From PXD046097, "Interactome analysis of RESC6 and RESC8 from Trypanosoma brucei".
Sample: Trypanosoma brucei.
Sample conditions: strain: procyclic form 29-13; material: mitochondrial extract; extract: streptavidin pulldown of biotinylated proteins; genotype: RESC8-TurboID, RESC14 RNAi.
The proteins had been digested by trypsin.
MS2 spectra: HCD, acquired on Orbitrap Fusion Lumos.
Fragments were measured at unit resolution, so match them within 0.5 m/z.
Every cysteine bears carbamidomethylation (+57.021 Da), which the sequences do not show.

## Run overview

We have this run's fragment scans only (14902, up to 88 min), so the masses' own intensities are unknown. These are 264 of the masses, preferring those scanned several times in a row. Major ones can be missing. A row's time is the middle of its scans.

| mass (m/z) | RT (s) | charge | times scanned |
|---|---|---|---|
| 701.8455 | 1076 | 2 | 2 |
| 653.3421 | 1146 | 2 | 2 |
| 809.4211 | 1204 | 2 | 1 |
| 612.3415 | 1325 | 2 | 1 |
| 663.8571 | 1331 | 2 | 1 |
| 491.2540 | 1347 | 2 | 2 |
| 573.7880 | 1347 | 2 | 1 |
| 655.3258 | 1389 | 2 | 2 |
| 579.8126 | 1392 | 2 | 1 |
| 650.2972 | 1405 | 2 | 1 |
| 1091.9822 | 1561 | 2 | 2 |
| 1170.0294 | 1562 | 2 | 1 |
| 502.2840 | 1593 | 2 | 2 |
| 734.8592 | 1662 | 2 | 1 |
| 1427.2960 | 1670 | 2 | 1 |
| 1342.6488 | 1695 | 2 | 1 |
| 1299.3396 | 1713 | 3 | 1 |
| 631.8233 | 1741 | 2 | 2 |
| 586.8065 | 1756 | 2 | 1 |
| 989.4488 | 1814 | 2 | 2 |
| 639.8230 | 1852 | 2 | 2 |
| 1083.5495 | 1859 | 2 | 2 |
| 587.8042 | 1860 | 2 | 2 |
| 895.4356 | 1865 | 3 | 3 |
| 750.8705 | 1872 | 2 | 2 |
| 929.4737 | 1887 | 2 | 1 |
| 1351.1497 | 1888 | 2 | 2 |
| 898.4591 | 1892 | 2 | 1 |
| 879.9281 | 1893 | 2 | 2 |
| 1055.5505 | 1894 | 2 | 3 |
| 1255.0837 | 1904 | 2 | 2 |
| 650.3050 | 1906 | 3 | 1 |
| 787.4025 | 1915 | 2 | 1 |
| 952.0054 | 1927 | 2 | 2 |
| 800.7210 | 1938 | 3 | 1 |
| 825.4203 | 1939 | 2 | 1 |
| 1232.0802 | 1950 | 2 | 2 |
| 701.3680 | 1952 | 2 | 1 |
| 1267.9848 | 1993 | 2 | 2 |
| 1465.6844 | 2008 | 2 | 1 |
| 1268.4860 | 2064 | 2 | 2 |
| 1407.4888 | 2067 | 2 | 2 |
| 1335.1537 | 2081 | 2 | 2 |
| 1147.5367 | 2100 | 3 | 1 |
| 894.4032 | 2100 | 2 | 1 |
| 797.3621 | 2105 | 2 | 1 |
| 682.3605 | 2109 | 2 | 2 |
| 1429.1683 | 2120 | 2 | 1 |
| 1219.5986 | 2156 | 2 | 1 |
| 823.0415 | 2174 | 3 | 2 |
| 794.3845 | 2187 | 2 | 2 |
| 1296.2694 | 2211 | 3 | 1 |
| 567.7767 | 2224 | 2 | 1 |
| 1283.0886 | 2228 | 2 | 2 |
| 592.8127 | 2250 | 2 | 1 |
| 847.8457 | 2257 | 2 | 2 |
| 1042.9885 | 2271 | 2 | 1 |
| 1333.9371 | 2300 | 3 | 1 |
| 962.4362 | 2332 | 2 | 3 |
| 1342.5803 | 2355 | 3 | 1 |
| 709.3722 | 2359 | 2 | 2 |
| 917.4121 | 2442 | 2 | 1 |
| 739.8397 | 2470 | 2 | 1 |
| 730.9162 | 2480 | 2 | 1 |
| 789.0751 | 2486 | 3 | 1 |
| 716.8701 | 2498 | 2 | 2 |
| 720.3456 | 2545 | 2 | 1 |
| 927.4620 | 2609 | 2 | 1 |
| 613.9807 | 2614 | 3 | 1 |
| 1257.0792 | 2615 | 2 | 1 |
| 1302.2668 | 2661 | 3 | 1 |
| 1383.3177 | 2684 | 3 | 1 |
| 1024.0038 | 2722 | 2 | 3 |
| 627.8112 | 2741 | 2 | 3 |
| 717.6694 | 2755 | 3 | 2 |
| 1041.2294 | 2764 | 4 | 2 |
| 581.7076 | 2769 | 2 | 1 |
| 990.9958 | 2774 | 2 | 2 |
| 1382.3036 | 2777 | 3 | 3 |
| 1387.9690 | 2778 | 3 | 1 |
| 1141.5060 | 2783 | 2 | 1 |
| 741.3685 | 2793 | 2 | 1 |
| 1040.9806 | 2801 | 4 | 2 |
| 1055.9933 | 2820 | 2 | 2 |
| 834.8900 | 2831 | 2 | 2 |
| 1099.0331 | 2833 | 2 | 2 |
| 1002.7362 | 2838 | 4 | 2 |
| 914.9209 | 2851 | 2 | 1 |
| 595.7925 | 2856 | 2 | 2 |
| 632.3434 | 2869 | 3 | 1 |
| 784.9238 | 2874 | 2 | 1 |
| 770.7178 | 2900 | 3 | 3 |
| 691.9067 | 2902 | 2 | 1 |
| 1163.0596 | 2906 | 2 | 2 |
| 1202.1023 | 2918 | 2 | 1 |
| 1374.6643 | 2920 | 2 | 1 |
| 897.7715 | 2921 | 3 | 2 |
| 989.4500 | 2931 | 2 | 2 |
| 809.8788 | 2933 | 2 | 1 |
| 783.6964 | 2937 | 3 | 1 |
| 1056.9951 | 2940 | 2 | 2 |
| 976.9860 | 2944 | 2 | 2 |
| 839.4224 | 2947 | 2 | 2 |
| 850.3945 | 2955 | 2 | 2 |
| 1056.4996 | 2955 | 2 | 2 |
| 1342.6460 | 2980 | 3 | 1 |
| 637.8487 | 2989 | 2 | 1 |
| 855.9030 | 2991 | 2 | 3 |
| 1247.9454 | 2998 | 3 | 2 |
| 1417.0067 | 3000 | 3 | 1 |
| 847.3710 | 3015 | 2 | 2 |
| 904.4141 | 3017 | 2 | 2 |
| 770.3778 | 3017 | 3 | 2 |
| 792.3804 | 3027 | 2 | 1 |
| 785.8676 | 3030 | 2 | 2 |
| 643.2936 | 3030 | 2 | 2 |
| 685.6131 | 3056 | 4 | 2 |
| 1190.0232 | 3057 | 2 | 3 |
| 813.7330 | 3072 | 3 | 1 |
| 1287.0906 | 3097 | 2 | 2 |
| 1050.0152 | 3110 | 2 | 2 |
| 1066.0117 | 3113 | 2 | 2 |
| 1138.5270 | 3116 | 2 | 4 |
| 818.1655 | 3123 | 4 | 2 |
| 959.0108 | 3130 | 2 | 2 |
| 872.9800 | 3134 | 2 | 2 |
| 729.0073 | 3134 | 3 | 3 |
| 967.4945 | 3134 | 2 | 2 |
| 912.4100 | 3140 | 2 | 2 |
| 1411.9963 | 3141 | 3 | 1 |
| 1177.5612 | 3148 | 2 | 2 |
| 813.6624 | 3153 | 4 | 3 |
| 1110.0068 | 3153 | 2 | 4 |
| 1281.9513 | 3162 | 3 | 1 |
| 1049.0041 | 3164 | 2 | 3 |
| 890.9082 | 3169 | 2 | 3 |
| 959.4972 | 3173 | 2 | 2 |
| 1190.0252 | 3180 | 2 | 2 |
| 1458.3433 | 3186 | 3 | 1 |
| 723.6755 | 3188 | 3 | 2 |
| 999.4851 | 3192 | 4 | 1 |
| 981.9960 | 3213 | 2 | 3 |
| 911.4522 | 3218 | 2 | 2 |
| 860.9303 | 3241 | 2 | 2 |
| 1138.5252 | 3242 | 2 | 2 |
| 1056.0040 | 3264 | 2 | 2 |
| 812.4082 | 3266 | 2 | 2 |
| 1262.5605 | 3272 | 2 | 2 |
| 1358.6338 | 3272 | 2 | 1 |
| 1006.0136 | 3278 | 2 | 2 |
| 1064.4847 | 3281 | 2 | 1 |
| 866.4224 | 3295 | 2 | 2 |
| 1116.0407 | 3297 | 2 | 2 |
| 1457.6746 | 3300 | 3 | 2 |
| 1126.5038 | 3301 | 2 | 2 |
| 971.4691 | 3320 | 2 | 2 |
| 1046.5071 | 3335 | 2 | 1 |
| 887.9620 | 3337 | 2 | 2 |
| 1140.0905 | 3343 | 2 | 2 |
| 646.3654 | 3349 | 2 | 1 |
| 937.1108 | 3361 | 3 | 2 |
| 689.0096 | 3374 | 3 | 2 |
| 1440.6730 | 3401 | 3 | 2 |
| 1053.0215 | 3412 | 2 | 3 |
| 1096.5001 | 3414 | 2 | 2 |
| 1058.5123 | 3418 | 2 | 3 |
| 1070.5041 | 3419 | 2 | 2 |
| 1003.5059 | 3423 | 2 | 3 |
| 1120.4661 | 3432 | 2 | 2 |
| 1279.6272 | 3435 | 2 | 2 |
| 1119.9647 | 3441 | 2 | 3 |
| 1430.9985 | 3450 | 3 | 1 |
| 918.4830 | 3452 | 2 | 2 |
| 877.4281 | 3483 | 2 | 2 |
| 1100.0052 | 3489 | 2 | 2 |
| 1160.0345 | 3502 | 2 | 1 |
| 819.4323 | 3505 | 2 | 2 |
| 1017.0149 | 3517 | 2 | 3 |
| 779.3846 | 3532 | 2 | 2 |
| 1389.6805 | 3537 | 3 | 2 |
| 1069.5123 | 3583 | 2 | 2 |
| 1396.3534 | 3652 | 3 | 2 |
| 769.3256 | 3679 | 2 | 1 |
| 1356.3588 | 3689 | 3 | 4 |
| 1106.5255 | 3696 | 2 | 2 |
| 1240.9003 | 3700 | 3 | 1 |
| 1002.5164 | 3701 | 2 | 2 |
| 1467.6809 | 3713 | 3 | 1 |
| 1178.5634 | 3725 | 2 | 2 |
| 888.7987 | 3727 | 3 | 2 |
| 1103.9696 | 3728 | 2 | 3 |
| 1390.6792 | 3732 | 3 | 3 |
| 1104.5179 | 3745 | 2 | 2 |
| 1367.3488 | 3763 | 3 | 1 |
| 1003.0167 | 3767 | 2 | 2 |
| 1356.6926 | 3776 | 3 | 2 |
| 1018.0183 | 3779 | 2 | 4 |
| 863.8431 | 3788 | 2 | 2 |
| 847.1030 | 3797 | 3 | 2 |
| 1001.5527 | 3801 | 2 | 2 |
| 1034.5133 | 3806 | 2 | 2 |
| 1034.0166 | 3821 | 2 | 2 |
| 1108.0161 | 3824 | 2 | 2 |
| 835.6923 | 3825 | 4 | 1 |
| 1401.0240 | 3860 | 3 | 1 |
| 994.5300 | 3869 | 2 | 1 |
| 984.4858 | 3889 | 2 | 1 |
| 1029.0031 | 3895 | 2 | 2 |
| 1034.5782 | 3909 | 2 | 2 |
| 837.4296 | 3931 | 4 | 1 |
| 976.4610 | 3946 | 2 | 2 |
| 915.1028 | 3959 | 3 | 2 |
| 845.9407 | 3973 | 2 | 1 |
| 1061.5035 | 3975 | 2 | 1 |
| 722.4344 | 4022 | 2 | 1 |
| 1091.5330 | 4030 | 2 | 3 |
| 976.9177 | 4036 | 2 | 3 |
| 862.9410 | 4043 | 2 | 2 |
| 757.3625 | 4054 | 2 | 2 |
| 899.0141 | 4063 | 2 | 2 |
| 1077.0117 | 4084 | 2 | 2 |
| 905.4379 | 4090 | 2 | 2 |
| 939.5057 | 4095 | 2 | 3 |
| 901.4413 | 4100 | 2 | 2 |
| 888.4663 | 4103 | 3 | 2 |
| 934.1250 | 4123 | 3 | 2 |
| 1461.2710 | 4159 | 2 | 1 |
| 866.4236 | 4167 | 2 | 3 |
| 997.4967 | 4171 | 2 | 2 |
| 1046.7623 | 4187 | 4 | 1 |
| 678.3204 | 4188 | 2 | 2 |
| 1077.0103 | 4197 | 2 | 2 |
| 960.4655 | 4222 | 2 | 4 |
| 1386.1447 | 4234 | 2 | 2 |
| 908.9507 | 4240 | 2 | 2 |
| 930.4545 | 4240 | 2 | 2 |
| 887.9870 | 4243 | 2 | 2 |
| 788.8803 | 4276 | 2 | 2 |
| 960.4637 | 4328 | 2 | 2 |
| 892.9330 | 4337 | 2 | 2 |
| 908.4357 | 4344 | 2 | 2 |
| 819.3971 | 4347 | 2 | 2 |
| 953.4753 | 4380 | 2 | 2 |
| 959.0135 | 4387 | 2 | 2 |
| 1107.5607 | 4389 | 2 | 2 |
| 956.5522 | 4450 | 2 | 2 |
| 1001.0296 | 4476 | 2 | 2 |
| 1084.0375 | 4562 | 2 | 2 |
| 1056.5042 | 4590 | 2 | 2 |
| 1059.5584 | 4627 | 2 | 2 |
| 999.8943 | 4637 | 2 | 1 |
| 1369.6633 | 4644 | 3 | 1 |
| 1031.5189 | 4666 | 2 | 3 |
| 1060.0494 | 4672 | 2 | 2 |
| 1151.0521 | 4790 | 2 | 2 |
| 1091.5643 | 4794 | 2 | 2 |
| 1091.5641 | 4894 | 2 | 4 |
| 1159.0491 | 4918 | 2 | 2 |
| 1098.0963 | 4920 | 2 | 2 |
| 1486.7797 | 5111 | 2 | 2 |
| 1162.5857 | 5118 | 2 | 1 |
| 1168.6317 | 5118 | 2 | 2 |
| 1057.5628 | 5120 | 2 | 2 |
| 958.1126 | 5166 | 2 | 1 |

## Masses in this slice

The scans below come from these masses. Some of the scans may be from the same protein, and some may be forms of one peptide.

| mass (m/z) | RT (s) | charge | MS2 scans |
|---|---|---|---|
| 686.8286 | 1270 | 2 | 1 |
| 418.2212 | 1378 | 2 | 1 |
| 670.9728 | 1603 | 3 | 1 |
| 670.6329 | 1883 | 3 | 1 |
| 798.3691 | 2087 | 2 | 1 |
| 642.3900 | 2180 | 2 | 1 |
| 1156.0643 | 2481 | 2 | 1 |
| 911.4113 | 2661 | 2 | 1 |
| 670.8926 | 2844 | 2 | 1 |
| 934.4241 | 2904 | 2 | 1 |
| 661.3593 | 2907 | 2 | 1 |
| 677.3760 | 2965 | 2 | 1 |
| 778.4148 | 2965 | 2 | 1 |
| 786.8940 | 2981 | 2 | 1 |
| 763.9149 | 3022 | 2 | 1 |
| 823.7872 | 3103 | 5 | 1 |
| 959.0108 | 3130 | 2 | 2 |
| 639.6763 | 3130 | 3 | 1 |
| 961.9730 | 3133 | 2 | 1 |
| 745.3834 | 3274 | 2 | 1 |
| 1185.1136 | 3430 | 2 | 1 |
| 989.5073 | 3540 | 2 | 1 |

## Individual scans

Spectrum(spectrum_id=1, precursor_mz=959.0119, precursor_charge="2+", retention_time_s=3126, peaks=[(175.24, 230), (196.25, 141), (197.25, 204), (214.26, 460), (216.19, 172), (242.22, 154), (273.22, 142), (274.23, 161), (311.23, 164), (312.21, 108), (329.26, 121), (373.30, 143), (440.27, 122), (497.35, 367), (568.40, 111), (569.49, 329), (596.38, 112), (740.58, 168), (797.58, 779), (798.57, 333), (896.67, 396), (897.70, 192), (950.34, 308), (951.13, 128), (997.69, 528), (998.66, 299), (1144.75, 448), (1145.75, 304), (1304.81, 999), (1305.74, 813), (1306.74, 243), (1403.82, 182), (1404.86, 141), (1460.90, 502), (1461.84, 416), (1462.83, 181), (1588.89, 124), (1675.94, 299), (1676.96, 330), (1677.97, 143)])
Annotation: y1 175.24, y2 274.23, y3 373.30, y5 569.49, y7 740.58, y8 797.58, y9 896.67, y10 997.69, y11 1144.75, y12 1304.81, y13 1403.82, y14 1460.90, y15 1588.89, y16 1675.94, b2 242.22, b3 329.26, b3-H2O 311.23, b4-NH3 440.27, b5-NH3 497.35, b6-NH3 596.38, a2 214.26, prec-H2O++ 950.34, y8 13C 798.57, y9 13C 897.70, y10 13C 998.66, y11 13C 1145.75, y12 13C 1305.74, y13 13C 1404.86, y14 13C 1461.84, y16 13C 1676.96
Candidates:
- QISQGVCFTVGGNPVVVR | 99%

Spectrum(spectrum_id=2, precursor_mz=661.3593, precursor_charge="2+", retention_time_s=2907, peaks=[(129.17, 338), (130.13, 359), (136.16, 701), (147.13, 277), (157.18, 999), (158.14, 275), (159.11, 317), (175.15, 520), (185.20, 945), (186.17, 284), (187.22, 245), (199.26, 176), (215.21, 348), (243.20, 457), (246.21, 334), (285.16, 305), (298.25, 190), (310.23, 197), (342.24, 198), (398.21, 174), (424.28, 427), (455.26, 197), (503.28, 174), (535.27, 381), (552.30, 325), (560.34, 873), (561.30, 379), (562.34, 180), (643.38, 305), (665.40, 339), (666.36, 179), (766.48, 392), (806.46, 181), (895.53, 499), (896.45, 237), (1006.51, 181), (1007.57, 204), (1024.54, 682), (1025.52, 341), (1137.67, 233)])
Annotation: y1 147.13, y2 310.23, y3 424.28, y4 552.30, y5 665.40, y6 766.48, y7 895.53, y8 1024.54, y9 1137.67, b2 185.20, b3 298.25, y1-H2O 129.17, y8-H2O 1006.51, y8-NH3 1007.57, a2 157.18, Y immonium 136.16, y5 13C 666.36, y7 13C 896.45, y8 13C 1025.52
Candidates:
- ALIEETLQNYK | 99%

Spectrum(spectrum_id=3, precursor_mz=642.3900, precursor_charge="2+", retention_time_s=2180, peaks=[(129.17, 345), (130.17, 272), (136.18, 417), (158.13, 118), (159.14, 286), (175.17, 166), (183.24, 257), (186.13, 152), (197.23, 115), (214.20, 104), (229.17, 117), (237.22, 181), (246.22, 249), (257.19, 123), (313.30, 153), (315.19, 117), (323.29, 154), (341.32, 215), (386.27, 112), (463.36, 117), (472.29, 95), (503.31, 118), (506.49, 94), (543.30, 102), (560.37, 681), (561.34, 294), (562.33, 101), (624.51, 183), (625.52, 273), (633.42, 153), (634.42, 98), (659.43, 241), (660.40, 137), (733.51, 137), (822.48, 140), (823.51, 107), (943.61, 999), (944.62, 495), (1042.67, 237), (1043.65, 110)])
Annotation: y1 175.17, y7 733.51, y9 943.61, y9++ 472.29, y10 1042.67, b3 341.32, y1-NH3 158.13, b3-H2O 323.29, a3 313.30, a6 624.51, y2-H2O or a2 214.20, prec-H2O++ 633.42, y9 13C 944.62, y10 13C 1043.65
Candidates:
- KIVPLTTEVAGR | 90%

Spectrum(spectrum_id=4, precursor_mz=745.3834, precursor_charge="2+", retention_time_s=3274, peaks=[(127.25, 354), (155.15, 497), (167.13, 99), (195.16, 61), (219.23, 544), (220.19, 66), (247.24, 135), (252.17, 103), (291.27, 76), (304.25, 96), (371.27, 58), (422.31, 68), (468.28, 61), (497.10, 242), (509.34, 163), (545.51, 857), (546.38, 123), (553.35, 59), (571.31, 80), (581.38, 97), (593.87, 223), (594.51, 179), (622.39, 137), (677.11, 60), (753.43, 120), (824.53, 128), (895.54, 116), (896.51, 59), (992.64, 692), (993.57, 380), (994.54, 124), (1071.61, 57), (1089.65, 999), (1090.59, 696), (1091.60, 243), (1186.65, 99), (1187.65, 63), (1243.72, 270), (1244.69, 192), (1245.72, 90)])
Annotation: y3 291.27, y4 422.31, y5 509.34, y6 622.39, y7 753.43, y8 824.53, y9 895.54, y10 992.64, y10++ 497.10, y11 1089.65, y11++ 545.51, y12 1186.65, y12++ 593.87, y13 1243.72, b2 247.24, b3 304.25, y11-H2O 1071.61, a2 219.23, y9 13C 896.51, y10 13C 993.57, y11 13C 1090.59, y12 13C 1187.65, y13 13C 1244.69
Candidates:
- FVGPPPAAMLSMGSK | 99%

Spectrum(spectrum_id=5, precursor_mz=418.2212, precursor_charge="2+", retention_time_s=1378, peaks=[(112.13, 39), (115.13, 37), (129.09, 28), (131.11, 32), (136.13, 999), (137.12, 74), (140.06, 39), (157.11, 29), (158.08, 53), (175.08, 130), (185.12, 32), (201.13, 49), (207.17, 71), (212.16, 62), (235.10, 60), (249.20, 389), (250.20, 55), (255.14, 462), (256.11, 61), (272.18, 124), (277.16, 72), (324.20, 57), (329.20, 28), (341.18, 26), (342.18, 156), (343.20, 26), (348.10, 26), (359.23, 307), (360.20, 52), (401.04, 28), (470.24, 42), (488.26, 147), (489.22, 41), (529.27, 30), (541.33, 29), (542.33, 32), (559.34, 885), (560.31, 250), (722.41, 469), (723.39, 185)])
Annotation: y1 175.08, y2 272.18, y3 359.23, y4 488.26, y5 559.34, y6 722.41, b2 277.16, b3 348.10, y1-H2O 157.11, y1-NH3 158.08, y2-NH3 255.14, y3-H2O 341.18, y3-NH3 342.18, y4-H2O 470.24, y5-H2O 541.33, y5-NH3 542.33, a2 249.20, Y immonium 136.13, y3 13C 360.20, y4 13C 489.22, y5 13C 560.31, y6 13C 723.39
Candidates:
- IYAESPR | 99%

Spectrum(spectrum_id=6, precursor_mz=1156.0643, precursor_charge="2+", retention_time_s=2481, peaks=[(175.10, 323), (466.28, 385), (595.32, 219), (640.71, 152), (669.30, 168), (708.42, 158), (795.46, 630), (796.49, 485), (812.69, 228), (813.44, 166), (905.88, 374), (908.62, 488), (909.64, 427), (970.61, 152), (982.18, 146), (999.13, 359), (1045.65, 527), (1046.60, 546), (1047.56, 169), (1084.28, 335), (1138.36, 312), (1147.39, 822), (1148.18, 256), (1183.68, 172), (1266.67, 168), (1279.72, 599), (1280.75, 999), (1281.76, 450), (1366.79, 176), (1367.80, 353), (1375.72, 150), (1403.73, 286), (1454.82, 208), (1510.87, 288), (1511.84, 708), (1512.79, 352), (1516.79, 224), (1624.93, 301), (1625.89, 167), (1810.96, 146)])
Annotation: nothing assigned
Candidates: not identified

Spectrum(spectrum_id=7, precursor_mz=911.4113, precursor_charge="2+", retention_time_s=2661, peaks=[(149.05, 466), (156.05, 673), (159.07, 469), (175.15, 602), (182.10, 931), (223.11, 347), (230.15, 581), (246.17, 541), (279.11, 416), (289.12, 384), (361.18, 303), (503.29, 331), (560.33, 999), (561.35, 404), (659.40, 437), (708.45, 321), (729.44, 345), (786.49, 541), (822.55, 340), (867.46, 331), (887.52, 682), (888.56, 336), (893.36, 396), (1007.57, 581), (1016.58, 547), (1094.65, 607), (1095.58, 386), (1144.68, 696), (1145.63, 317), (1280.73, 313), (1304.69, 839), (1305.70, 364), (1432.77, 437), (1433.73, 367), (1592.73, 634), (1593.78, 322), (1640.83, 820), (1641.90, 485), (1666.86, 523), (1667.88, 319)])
Annotation: y1 175.15, y2 361.18, y6 729.44, y7 786.49, y8 887.52, y9 1016.58, y11 1144.68, y12 1304.69, y14 1432.77, y15 1592.73, b2 230.15, W immonium 159.07, y8 13C 888.56, y11 13C 1145.63, y12 13C 1305.70, y14 13C 1433.73, y15 13C 1593.78
Candidates:
- TQCGACGAETGPSALWR | 99%

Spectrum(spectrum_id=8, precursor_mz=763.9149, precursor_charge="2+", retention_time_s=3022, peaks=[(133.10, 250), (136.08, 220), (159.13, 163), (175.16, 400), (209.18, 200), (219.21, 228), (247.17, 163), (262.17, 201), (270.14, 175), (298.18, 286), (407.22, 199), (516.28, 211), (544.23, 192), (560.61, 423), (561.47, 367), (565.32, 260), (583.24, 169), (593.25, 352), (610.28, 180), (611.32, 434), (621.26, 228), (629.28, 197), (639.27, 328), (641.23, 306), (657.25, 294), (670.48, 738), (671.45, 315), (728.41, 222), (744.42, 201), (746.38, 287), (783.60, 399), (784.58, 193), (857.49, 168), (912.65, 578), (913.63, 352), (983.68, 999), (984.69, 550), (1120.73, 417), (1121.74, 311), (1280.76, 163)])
Annotation: y1 175.16, y6 670.48, y7 783.60, y8 912.65, y9 983.68, y10 1120.73, y11 1280.76, b2 247.17, b3 407.22, b4 544.23, b6 744.42, b7 857.49, a2 219.21, a4 516.28, y11++ or b11++ 641.23, y6 13C 671.45, y7 13C 784.58, y8 13C 913.63, y9 13C 984.69, y10 13C 1121.74
Candidates:
- VFCHAELPTLLAR | 99%

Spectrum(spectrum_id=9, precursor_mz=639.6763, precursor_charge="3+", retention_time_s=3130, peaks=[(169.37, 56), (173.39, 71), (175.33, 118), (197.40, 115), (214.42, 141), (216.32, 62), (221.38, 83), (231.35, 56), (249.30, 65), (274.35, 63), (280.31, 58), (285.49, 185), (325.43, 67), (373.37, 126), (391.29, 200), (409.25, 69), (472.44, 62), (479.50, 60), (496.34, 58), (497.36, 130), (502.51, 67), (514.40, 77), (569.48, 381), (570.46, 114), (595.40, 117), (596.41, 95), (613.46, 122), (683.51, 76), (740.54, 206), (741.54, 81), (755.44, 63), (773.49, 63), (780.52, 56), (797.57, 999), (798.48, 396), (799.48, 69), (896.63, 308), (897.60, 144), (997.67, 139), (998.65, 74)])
Same neutral mass as scan 1, at another charge and at about the same time. Recurring here: scan 1's y1, y2, y3, y5, y7, y8, y9 and y10.
Annotation: y1 175.33, y2 274.35, y3 373.37, y4 472.44, y5 569.48, y5++ 285.49, y6 683.51, y7 740.54, y8 797.57, y9 896.63, y10 997.67, b5 514.40, b6 613.46, b7 773.49, y8-NH3 780.52, b5-H2O 496.34, b5-NH3 497.36, b6-H2O 595.40, b7-H2O 755.44, b9-H2O++ 502.51, y5 13C 570.46, y7 13C 741.54, y8 13C 798.48, y9 13C 897.60, y10 13C 998.65
Candidates:
- QISQGVCFTVGGNPVVVR | 99%

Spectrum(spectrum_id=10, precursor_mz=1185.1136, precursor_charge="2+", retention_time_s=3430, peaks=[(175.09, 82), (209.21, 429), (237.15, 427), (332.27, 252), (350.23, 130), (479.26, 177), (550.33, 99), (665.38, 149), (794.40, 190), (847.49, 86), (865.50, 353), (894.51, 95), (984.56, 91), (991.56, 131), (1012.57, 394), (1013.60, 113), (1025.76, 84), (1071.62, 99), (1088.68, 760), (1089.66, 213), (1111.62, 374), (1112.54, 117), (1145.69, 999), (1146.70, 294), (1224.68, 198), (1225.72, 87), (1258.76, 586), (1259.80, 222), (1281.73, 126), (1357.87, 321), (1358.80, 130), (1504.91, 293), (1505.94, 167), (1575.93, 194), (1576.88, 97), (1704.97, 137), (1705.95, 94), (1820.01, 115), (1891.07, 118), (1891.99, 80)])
Annotation: y1 175.09, y8 894.51, y9 991.56, y10 1088.68, y11 1145.69, y12 1258.76, y13 1357.87, y14 1504.91, y15 1575.93, y16 1704.97, y17 1820.01, y18 1891.07, b2 237.15, b3 350.23, b4 479.26, b5 550.33, b6 665.38, b7 794.40, b8 865.50, b9 1012.57, b10 1111.62, b11 1224.68, b12 1281.73, y10-NH3 1071.62, b3-H2O 332.27, b8-H2O 847.49, a2 209.21, a9 984.56, b9 13C 1013.60, y10 13C 1089.66, b10 13C 1112.54, y11 13C 1146.70, b11 13C 1225.72, y12 13C 1259.80, y13 13C 1358.80, y14 13C 1505.94, y15 13C 1576.88, y16 13C 1705.95, y18 13C 1891.99
Candidates:
- HVLEADEAFVLGPPPASTSYLR | 99%

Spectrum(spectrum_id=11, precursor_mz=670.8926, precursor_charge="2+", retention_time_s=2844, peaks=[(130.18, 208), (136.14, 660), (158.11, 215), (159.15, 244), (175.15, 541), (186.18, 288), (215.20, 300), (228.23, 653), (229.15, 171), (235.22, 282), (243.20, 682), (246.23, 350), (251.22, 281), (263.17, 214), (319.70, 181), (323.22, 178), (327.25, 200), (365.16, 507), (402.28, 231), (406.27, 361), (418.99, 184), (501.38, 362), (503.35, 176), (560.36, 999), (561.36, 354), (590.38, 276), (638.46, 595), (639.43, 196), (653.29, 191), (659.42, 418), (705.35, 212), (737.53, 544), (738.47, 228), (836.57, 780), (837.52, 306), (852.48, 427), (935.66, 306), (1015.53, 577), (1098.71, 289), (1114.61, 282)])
Annotation: y1 175.15, y4 402.28, y5 501.38, y6 638.46, y6++ 319.70, y7 737.53, y8 836.57, y8++ 418.99, y9 935.66, y10 1098.71, b2 243.20, b3 406.27, y1-NH3 158.11, y3-H2O 327.25, a2 215.20, Y immonium 136.14, y6 13C 639.43, y7 13C 738.47, y8 13C 837.52
Candidates:
- LEYVVVHVGGIR | 99%

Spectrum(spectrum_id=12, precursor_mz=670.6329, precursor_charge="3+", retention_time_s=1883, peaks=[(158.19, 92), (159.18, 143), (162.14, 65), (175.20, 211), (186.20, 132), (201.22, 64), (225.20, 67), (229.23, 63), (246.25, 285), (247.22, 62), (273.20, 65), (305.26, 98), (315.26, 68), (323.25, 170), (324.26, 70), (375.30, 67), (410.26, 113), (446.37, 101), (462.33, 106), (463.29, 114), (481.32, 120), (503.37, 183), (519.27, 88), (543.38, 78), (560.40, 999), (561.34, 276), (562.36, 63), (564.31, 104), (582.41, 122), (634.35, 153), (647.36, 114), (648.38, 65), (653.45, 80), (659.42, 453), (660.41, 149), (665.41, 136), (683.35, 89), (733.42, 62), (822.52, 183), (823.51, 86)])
Annotation: y1 175.20, y3 375.30, y4 462.33, b6 634.35, y1-NH3 158.19, y7-H2O 659.42, a3 246.25, y7-H2O 13C 660.41
Candidates:
- ATTECAQGDNSPTGASSSLR | 25%

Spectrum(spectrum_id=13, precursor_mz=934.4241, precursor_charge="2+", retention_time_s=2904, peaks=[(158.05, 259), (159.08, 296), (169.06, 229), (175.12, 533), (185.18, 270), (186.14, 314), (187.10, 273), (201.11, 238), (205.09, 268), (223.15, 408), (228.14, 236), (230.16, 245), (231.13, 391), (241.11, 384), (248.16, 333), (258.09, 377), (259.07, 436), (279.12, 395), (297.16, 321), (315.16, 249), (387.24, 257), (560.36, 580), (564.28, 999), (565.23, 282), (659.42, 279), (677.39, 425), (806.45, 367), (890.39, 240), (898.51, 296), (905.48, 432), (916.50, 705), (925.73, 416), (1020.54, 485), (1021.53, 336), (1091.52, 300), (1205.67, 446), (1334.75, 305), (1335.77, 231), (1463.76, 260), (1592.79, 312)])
Annotation: y1 175.12, y4 564.28, y5 677.39, y6 806.45, y7 905.48, y8 1020.54, y9 1091.52, y10 1205.67, y11 1334.75, y12 1463.76, y13 1592.79, y1-NH3 158.05, y5-H2O 659.42, b2-H2O 258.09, b2-NH3 259.07, b3-H2O 387.24, a2 248.16, prec-H2O++ 925.73, y4 13C 565.23, y8 13C 1021.53, y11 13C 1335.77
Candidates:
- QFEEENADVELPYER | 99%

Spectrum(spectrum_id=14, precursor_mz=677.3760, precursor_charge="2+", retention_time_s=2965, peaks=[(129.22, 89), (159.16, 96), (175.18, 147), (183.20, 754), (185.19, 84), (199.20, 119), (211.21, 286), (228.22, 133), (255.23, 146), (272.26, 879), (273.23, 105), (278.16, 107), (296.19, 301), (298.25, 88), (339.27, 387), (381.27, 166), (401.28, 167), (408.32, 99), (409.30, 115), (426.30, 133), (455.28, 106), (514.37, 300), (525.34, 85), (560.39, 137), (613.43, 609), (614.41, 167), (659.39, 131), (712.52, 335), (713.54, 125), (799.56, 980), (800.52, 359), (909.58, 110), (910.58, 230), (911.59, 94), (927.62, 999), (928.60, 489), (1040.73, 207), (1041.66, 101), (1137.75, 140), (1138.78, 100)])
Annotation: y1 175.18, y2 272.26, y3 401.28, y4 514.37, y5 613.43, y6 712.52, y7 799.56, y8 927.62, y9 1040.73, y10 1137.75, y2-NH3 255.23, y8-H2O 909.58, y8-NH3 910.58, y10-H2O++ 560.39, b2-H2O 199.20, b3-H2O 296.19, b4-H2O 409.30, y5 13C 614.41, y6 13C 713.54, y7 13C 800.52, y8-NH3 13C 911.59, y8 13C 928.60, y9 13C 1041.66, y10 13C 1138.78
Candidates:
- ESPIQSVVLEPR | 99%

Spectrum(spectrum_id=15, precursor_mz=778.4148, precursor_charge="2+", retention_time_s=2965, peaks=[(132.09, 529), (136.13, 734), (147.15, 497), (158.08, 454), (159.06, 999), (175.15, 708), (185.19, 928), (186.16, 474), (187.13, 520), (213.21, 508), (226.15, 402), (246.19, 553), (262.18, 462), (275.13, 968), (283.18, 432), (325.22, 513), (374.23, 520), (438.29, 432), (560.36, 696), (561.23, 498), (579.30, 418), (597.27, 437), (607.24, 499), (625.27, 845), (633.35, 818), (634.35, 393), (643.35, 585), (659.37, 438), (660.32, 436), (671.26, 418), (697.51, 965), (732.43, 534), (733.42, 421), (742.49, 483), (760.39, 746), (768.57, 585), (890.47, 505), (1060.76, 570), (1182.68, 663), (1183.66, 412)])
Annotation: y1 147.15, y6 697.51, y7 768.57, y11 1182.68, b2 275.13, b3 374.23
Candidates:
- NCVEDGIAPQVIIK | 90%

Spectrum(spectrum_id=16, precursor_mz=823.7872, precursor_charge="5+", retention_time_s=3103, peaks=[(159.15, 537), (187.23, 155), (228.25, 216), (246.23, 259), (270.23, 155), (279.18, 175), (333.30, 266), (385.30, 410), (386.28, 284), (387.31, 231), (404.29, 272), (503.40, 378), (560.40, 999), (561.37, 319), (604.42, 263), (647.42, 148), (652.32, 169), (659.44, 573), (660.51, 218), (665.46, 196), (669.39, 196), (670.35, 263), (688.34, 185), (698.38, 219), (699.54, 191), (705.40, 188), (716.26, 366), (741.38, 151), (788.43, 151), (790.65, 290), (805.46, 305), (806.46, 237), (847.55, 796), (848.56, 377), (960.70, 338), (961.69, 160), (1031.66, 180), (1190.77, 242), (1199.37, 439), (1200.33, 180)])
Annotation: nothing assigned
Candidates: unassigned

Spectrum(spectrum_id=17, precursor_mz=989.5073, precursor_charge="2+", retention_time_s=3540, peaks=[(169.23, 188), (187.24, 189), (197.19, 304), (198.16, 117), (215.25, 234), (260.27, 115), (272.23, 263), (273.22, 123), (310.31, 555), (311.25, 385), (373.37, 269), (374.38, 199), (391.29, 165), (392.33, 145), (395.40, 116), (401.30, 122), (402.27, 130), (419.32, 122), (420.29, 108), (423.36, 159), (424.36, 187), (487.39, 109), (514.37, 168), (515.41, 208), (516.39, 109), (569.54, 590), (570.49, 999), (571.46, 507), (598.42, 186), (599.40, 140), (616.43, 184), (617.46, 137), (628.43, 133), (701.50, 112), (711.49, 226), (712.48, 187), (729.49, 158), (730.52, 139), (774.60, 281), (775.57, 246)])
Annotation: nothing assigned
Candidates: no confident match

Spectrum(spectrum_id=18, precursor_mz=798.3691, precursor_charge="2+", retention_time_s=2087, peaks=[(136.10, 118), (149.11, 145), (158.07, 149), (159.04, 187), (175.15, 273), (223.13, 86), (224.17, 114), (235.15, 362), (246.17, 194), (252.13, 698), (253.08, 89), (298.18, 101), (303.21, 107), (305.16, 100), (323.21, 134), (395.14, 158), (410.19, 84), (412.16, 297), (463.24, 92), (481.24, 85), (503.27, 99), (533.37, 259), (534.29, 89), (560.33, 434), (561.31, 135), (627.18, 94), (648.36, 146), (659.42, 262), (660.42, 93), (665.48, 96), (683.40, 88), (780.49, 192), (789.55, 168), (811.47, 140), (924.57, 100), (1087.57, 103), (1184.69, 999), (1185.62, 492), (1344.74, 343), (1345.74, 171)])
Annotation: y1 175.15, y5 533.37, y6 648.36, y7 811.47, y8 924.57, y8++ 463.24, y9 1087.57, y10 1184.69, y11 1344.74, b2 252.13, b3 412.16, y1-NH3 158.07, b2-NH3 235.15, b3-NH3 395.14, a2 224.17, a4 481.24, prec-H2O++ 789.55, Y immonium 136.10, y5 13C 534.29, y10 13C 1185.62, y11 13C 1345.74
Candidates:
- NHCPYLYDTASVR | 99%

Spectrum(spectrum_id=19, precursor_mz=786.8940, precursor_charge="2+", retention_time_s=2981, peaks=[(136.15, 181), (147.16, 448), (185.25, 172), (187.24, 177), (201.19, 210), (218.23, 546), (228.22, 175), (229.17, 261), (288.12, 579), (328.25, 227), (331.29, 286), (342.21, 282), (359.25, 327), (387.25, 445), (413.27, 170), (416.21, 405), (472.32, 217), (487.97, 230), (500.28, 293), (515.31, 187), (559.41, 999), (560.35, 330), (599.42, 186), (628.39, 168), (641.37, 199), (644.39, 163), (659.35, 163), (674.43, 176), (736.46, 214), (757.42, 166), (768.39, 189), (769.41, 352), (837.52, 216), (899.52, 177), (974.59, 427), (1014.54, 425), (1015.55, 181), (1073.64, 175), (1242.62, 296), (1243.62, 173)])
Annotation: y1 147.16, y2 218.23, y3 331.29, y5 559.41, y6 674.43, y7 837.52, y8 974.59, y8++ 487.97, y9 1073.64, b3 288.12, b4 387.25, b5 500.28, b6 599.42, b7 736.46, b8 899.52, b9 1014.54, b11 1242.62, y2-NH3 201.19, a4 359.25, a5 472.32, Y immonium 136.15, y5 13C 560.35, b9 13C 1015.55, b11 13C 1243.62
Candidates:
- GDDVLVHYDPMIAK | 99%

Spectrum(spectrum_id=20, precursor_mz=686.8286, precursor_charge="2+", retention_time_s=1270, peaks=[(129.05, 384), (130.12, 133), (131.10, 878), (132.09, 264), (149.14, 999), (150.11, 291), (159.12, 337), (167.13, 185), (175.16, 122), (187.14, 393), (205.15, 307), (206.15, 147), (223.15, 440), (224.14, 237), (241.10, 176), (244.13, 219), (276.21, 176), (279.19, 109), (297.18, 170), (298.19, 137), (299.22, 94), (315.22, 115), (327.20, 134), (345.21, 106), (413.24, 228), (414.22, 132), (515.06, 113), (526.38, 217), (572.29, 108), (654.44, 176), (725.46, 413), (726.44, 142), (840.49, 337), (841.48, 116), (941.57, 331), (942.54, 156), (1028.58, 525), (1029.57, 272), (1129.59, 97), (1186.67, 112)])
Annotation: y1 175.16, y2 276.21, y3 413.24, y4 526.38, y5 654.44, y6 725.46, y7 840.49, y8 941.57, y9 1028.58, y9++ 515.06, y10 1129.59, y11 1186.67, b2 187.14, b3 244.13, b4 345.21, b4-H2O 327.20, a2 159.12, y6 13C 726.44, y7 13C 841.48, y8 13C 942.54, y9 13C 1029.57
Candidates:
- DAGTSTDAQLHTR | 99%

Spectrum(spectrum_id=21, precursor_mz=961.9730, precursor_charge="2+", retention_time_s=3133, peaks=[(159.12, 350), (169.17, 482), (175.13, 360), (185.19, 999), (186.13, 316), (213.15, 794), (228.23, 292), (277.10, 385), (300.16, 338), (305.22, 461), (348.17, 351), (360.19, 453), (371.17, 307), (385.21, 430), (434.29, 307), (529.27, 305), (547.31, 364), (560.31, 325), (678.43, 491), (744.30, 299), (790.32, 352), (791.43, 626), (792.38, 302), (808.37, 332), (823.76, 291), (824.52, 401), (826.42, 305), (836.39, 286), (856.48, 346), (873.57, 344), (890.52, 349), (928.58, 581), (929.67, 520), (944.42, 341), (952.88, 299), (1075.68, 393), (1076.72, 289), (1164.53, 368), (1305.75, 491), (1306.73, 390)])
Annotation: y3 305.22, y4 434.29, y5 547.31, y6 678.43, y7 791.43, y8 928.58, y9 1075.68, y11 1305.75, b2 213.15, b3 360.19, a2 185.19, prec-H2O++ 952.88, y7 13C 792.38, y9 13C 1076.72, y11 13C 1306.73
Candidates:
- IVM(ox)EETEFHLMLESAK | 99%

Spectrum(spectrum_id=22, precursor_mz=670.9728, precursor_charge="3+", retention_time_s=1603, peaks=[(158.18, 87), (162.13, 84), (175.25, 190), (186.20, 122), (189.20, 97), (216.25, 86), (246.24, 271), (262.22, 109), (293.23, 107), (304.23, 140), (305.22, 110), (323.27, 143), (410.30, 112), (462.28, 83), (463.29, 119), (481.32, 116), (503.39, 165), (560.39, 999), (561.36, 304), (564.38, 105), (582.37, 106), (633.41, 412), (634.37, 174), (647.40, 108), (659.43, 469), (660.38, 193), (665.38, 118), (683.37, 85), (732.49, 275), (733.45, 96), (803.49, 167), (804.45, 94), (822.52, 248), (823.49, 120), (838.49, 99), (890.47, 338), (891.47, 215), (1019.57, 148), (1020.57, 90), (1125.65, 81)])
Annotation: y1 175.25, y6 891.47, y7 1019.57, b3 246.24, b6 503.39, b17++ 838.49, y1-NH3 or b2-NH3 158.18, b7 or b13++ 560.39, y7 13C 1020.57
Candidates:
- SSAGAEGGVTSSQPWLCCR isolated at M+1 | 35%

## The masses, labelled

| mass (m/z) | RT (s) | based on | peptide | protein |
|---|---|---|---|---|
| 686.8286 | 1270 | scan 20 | DAGTSTDAQLHTR | Uncharacterized protein (Q389J4) |
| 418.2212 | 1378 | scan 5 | IYAESPR | Tb08.10K10.840 |
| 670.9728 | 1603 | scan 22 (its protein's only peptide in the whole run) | SSAGAEGGVTSSQPWLCCR isolated at M+1 (only a guess) | Tb08.10K10.740, if the peptide is right (rests on one peptide) |
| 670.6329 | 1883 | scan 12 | ATTECAQGDNSPTGASSSLR (only a guess) | - |
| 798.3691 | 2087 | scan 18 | NHCPYLYDTASVR | Tb07.27E10.570 |
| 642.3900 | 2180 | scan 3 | KIVPLTTEVAGR | Fe2OG dioxygenase domain-containing protein (Q383I2) |
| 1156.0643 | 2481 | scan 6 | unassigned | - |
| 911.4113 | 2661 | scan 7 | TQCGACGAETGPSALWR | Tb07.27E10.570 |
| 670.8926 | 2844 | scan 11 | LEYVVVHVGGIR | Tb07.27E10.570 |
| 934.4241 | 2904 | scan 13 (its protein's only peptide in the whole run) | QFEEENADVELPYER | Transmembrane protein (Q382U4) (rests on one peptide) |
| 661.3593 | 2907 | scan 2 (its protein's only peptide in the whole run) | ALIEETLQNYK | Tb08.28L1.450 (rests on one peptide) |
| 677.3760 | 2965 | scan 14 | ESPIQSVVLEPR | Fe2OG dioxygenase domain-containing protein (Q383I2) |
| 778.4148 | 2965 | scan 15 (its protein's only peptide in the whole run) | NCVEDGIAPQVIIK | T-complex protein 1 subunit eta (Q38DP9) (rests on one peptide) |
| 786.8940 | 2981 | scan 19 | GDDVLVHYDPMIAK | Tb08.10K10.840 |
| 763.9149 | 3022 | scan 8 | VFCHAELPTLLAR | Protein-serine/threonine kinase (Q4GZB8) |
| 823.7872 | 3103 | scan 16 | unassigned | - |
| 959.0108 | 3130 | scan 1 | QISQGVCFTVGGNPVVVR | Tb08.10K10.840 |
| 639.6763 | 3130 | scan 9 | QISQGVCFTVGGNPVVVR | Tb08.10K10.840 |
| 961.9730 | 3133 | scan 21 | IVM(ox)EETEFHLMLESAK | Tb08.10K10.840 |
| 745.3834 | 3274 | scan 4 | FVGPPPAAMLSMGSK | Tb08.10K10.840 |
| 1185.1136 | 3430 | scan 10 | HVLEADEAFVLGPPPASTSYLR | Tb08.10K10.840 |
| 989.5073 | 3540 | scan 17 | unassigned | - |

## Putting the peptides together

- Scans 1, 4, 5, 9, 10, 19 and 21: 6 peptides of 3-methylcrotonyl-CoA carboxylase, putative (Tb08.10K10.840, Q57YQ4). These scans cover residues 51-72, 112-126, 180-195, 355-361, 396-409 and 503-520 of its 678 residues.
- Scans 3 and 14: 2 peptides of Fe2OG dioxygenase domain-containing protein (Tb11.01.2740, Q383I2). These scans cover residues 428-439 and 460-471 of its 650 residues.
- Scans 7, 11 and 18: 3 peptides of Uncharacterized protein (Tb07.27E10.570, Q57ZG1). These scans cover residues 177-189, 916-932 and 1470-1481 of its 2068 residues.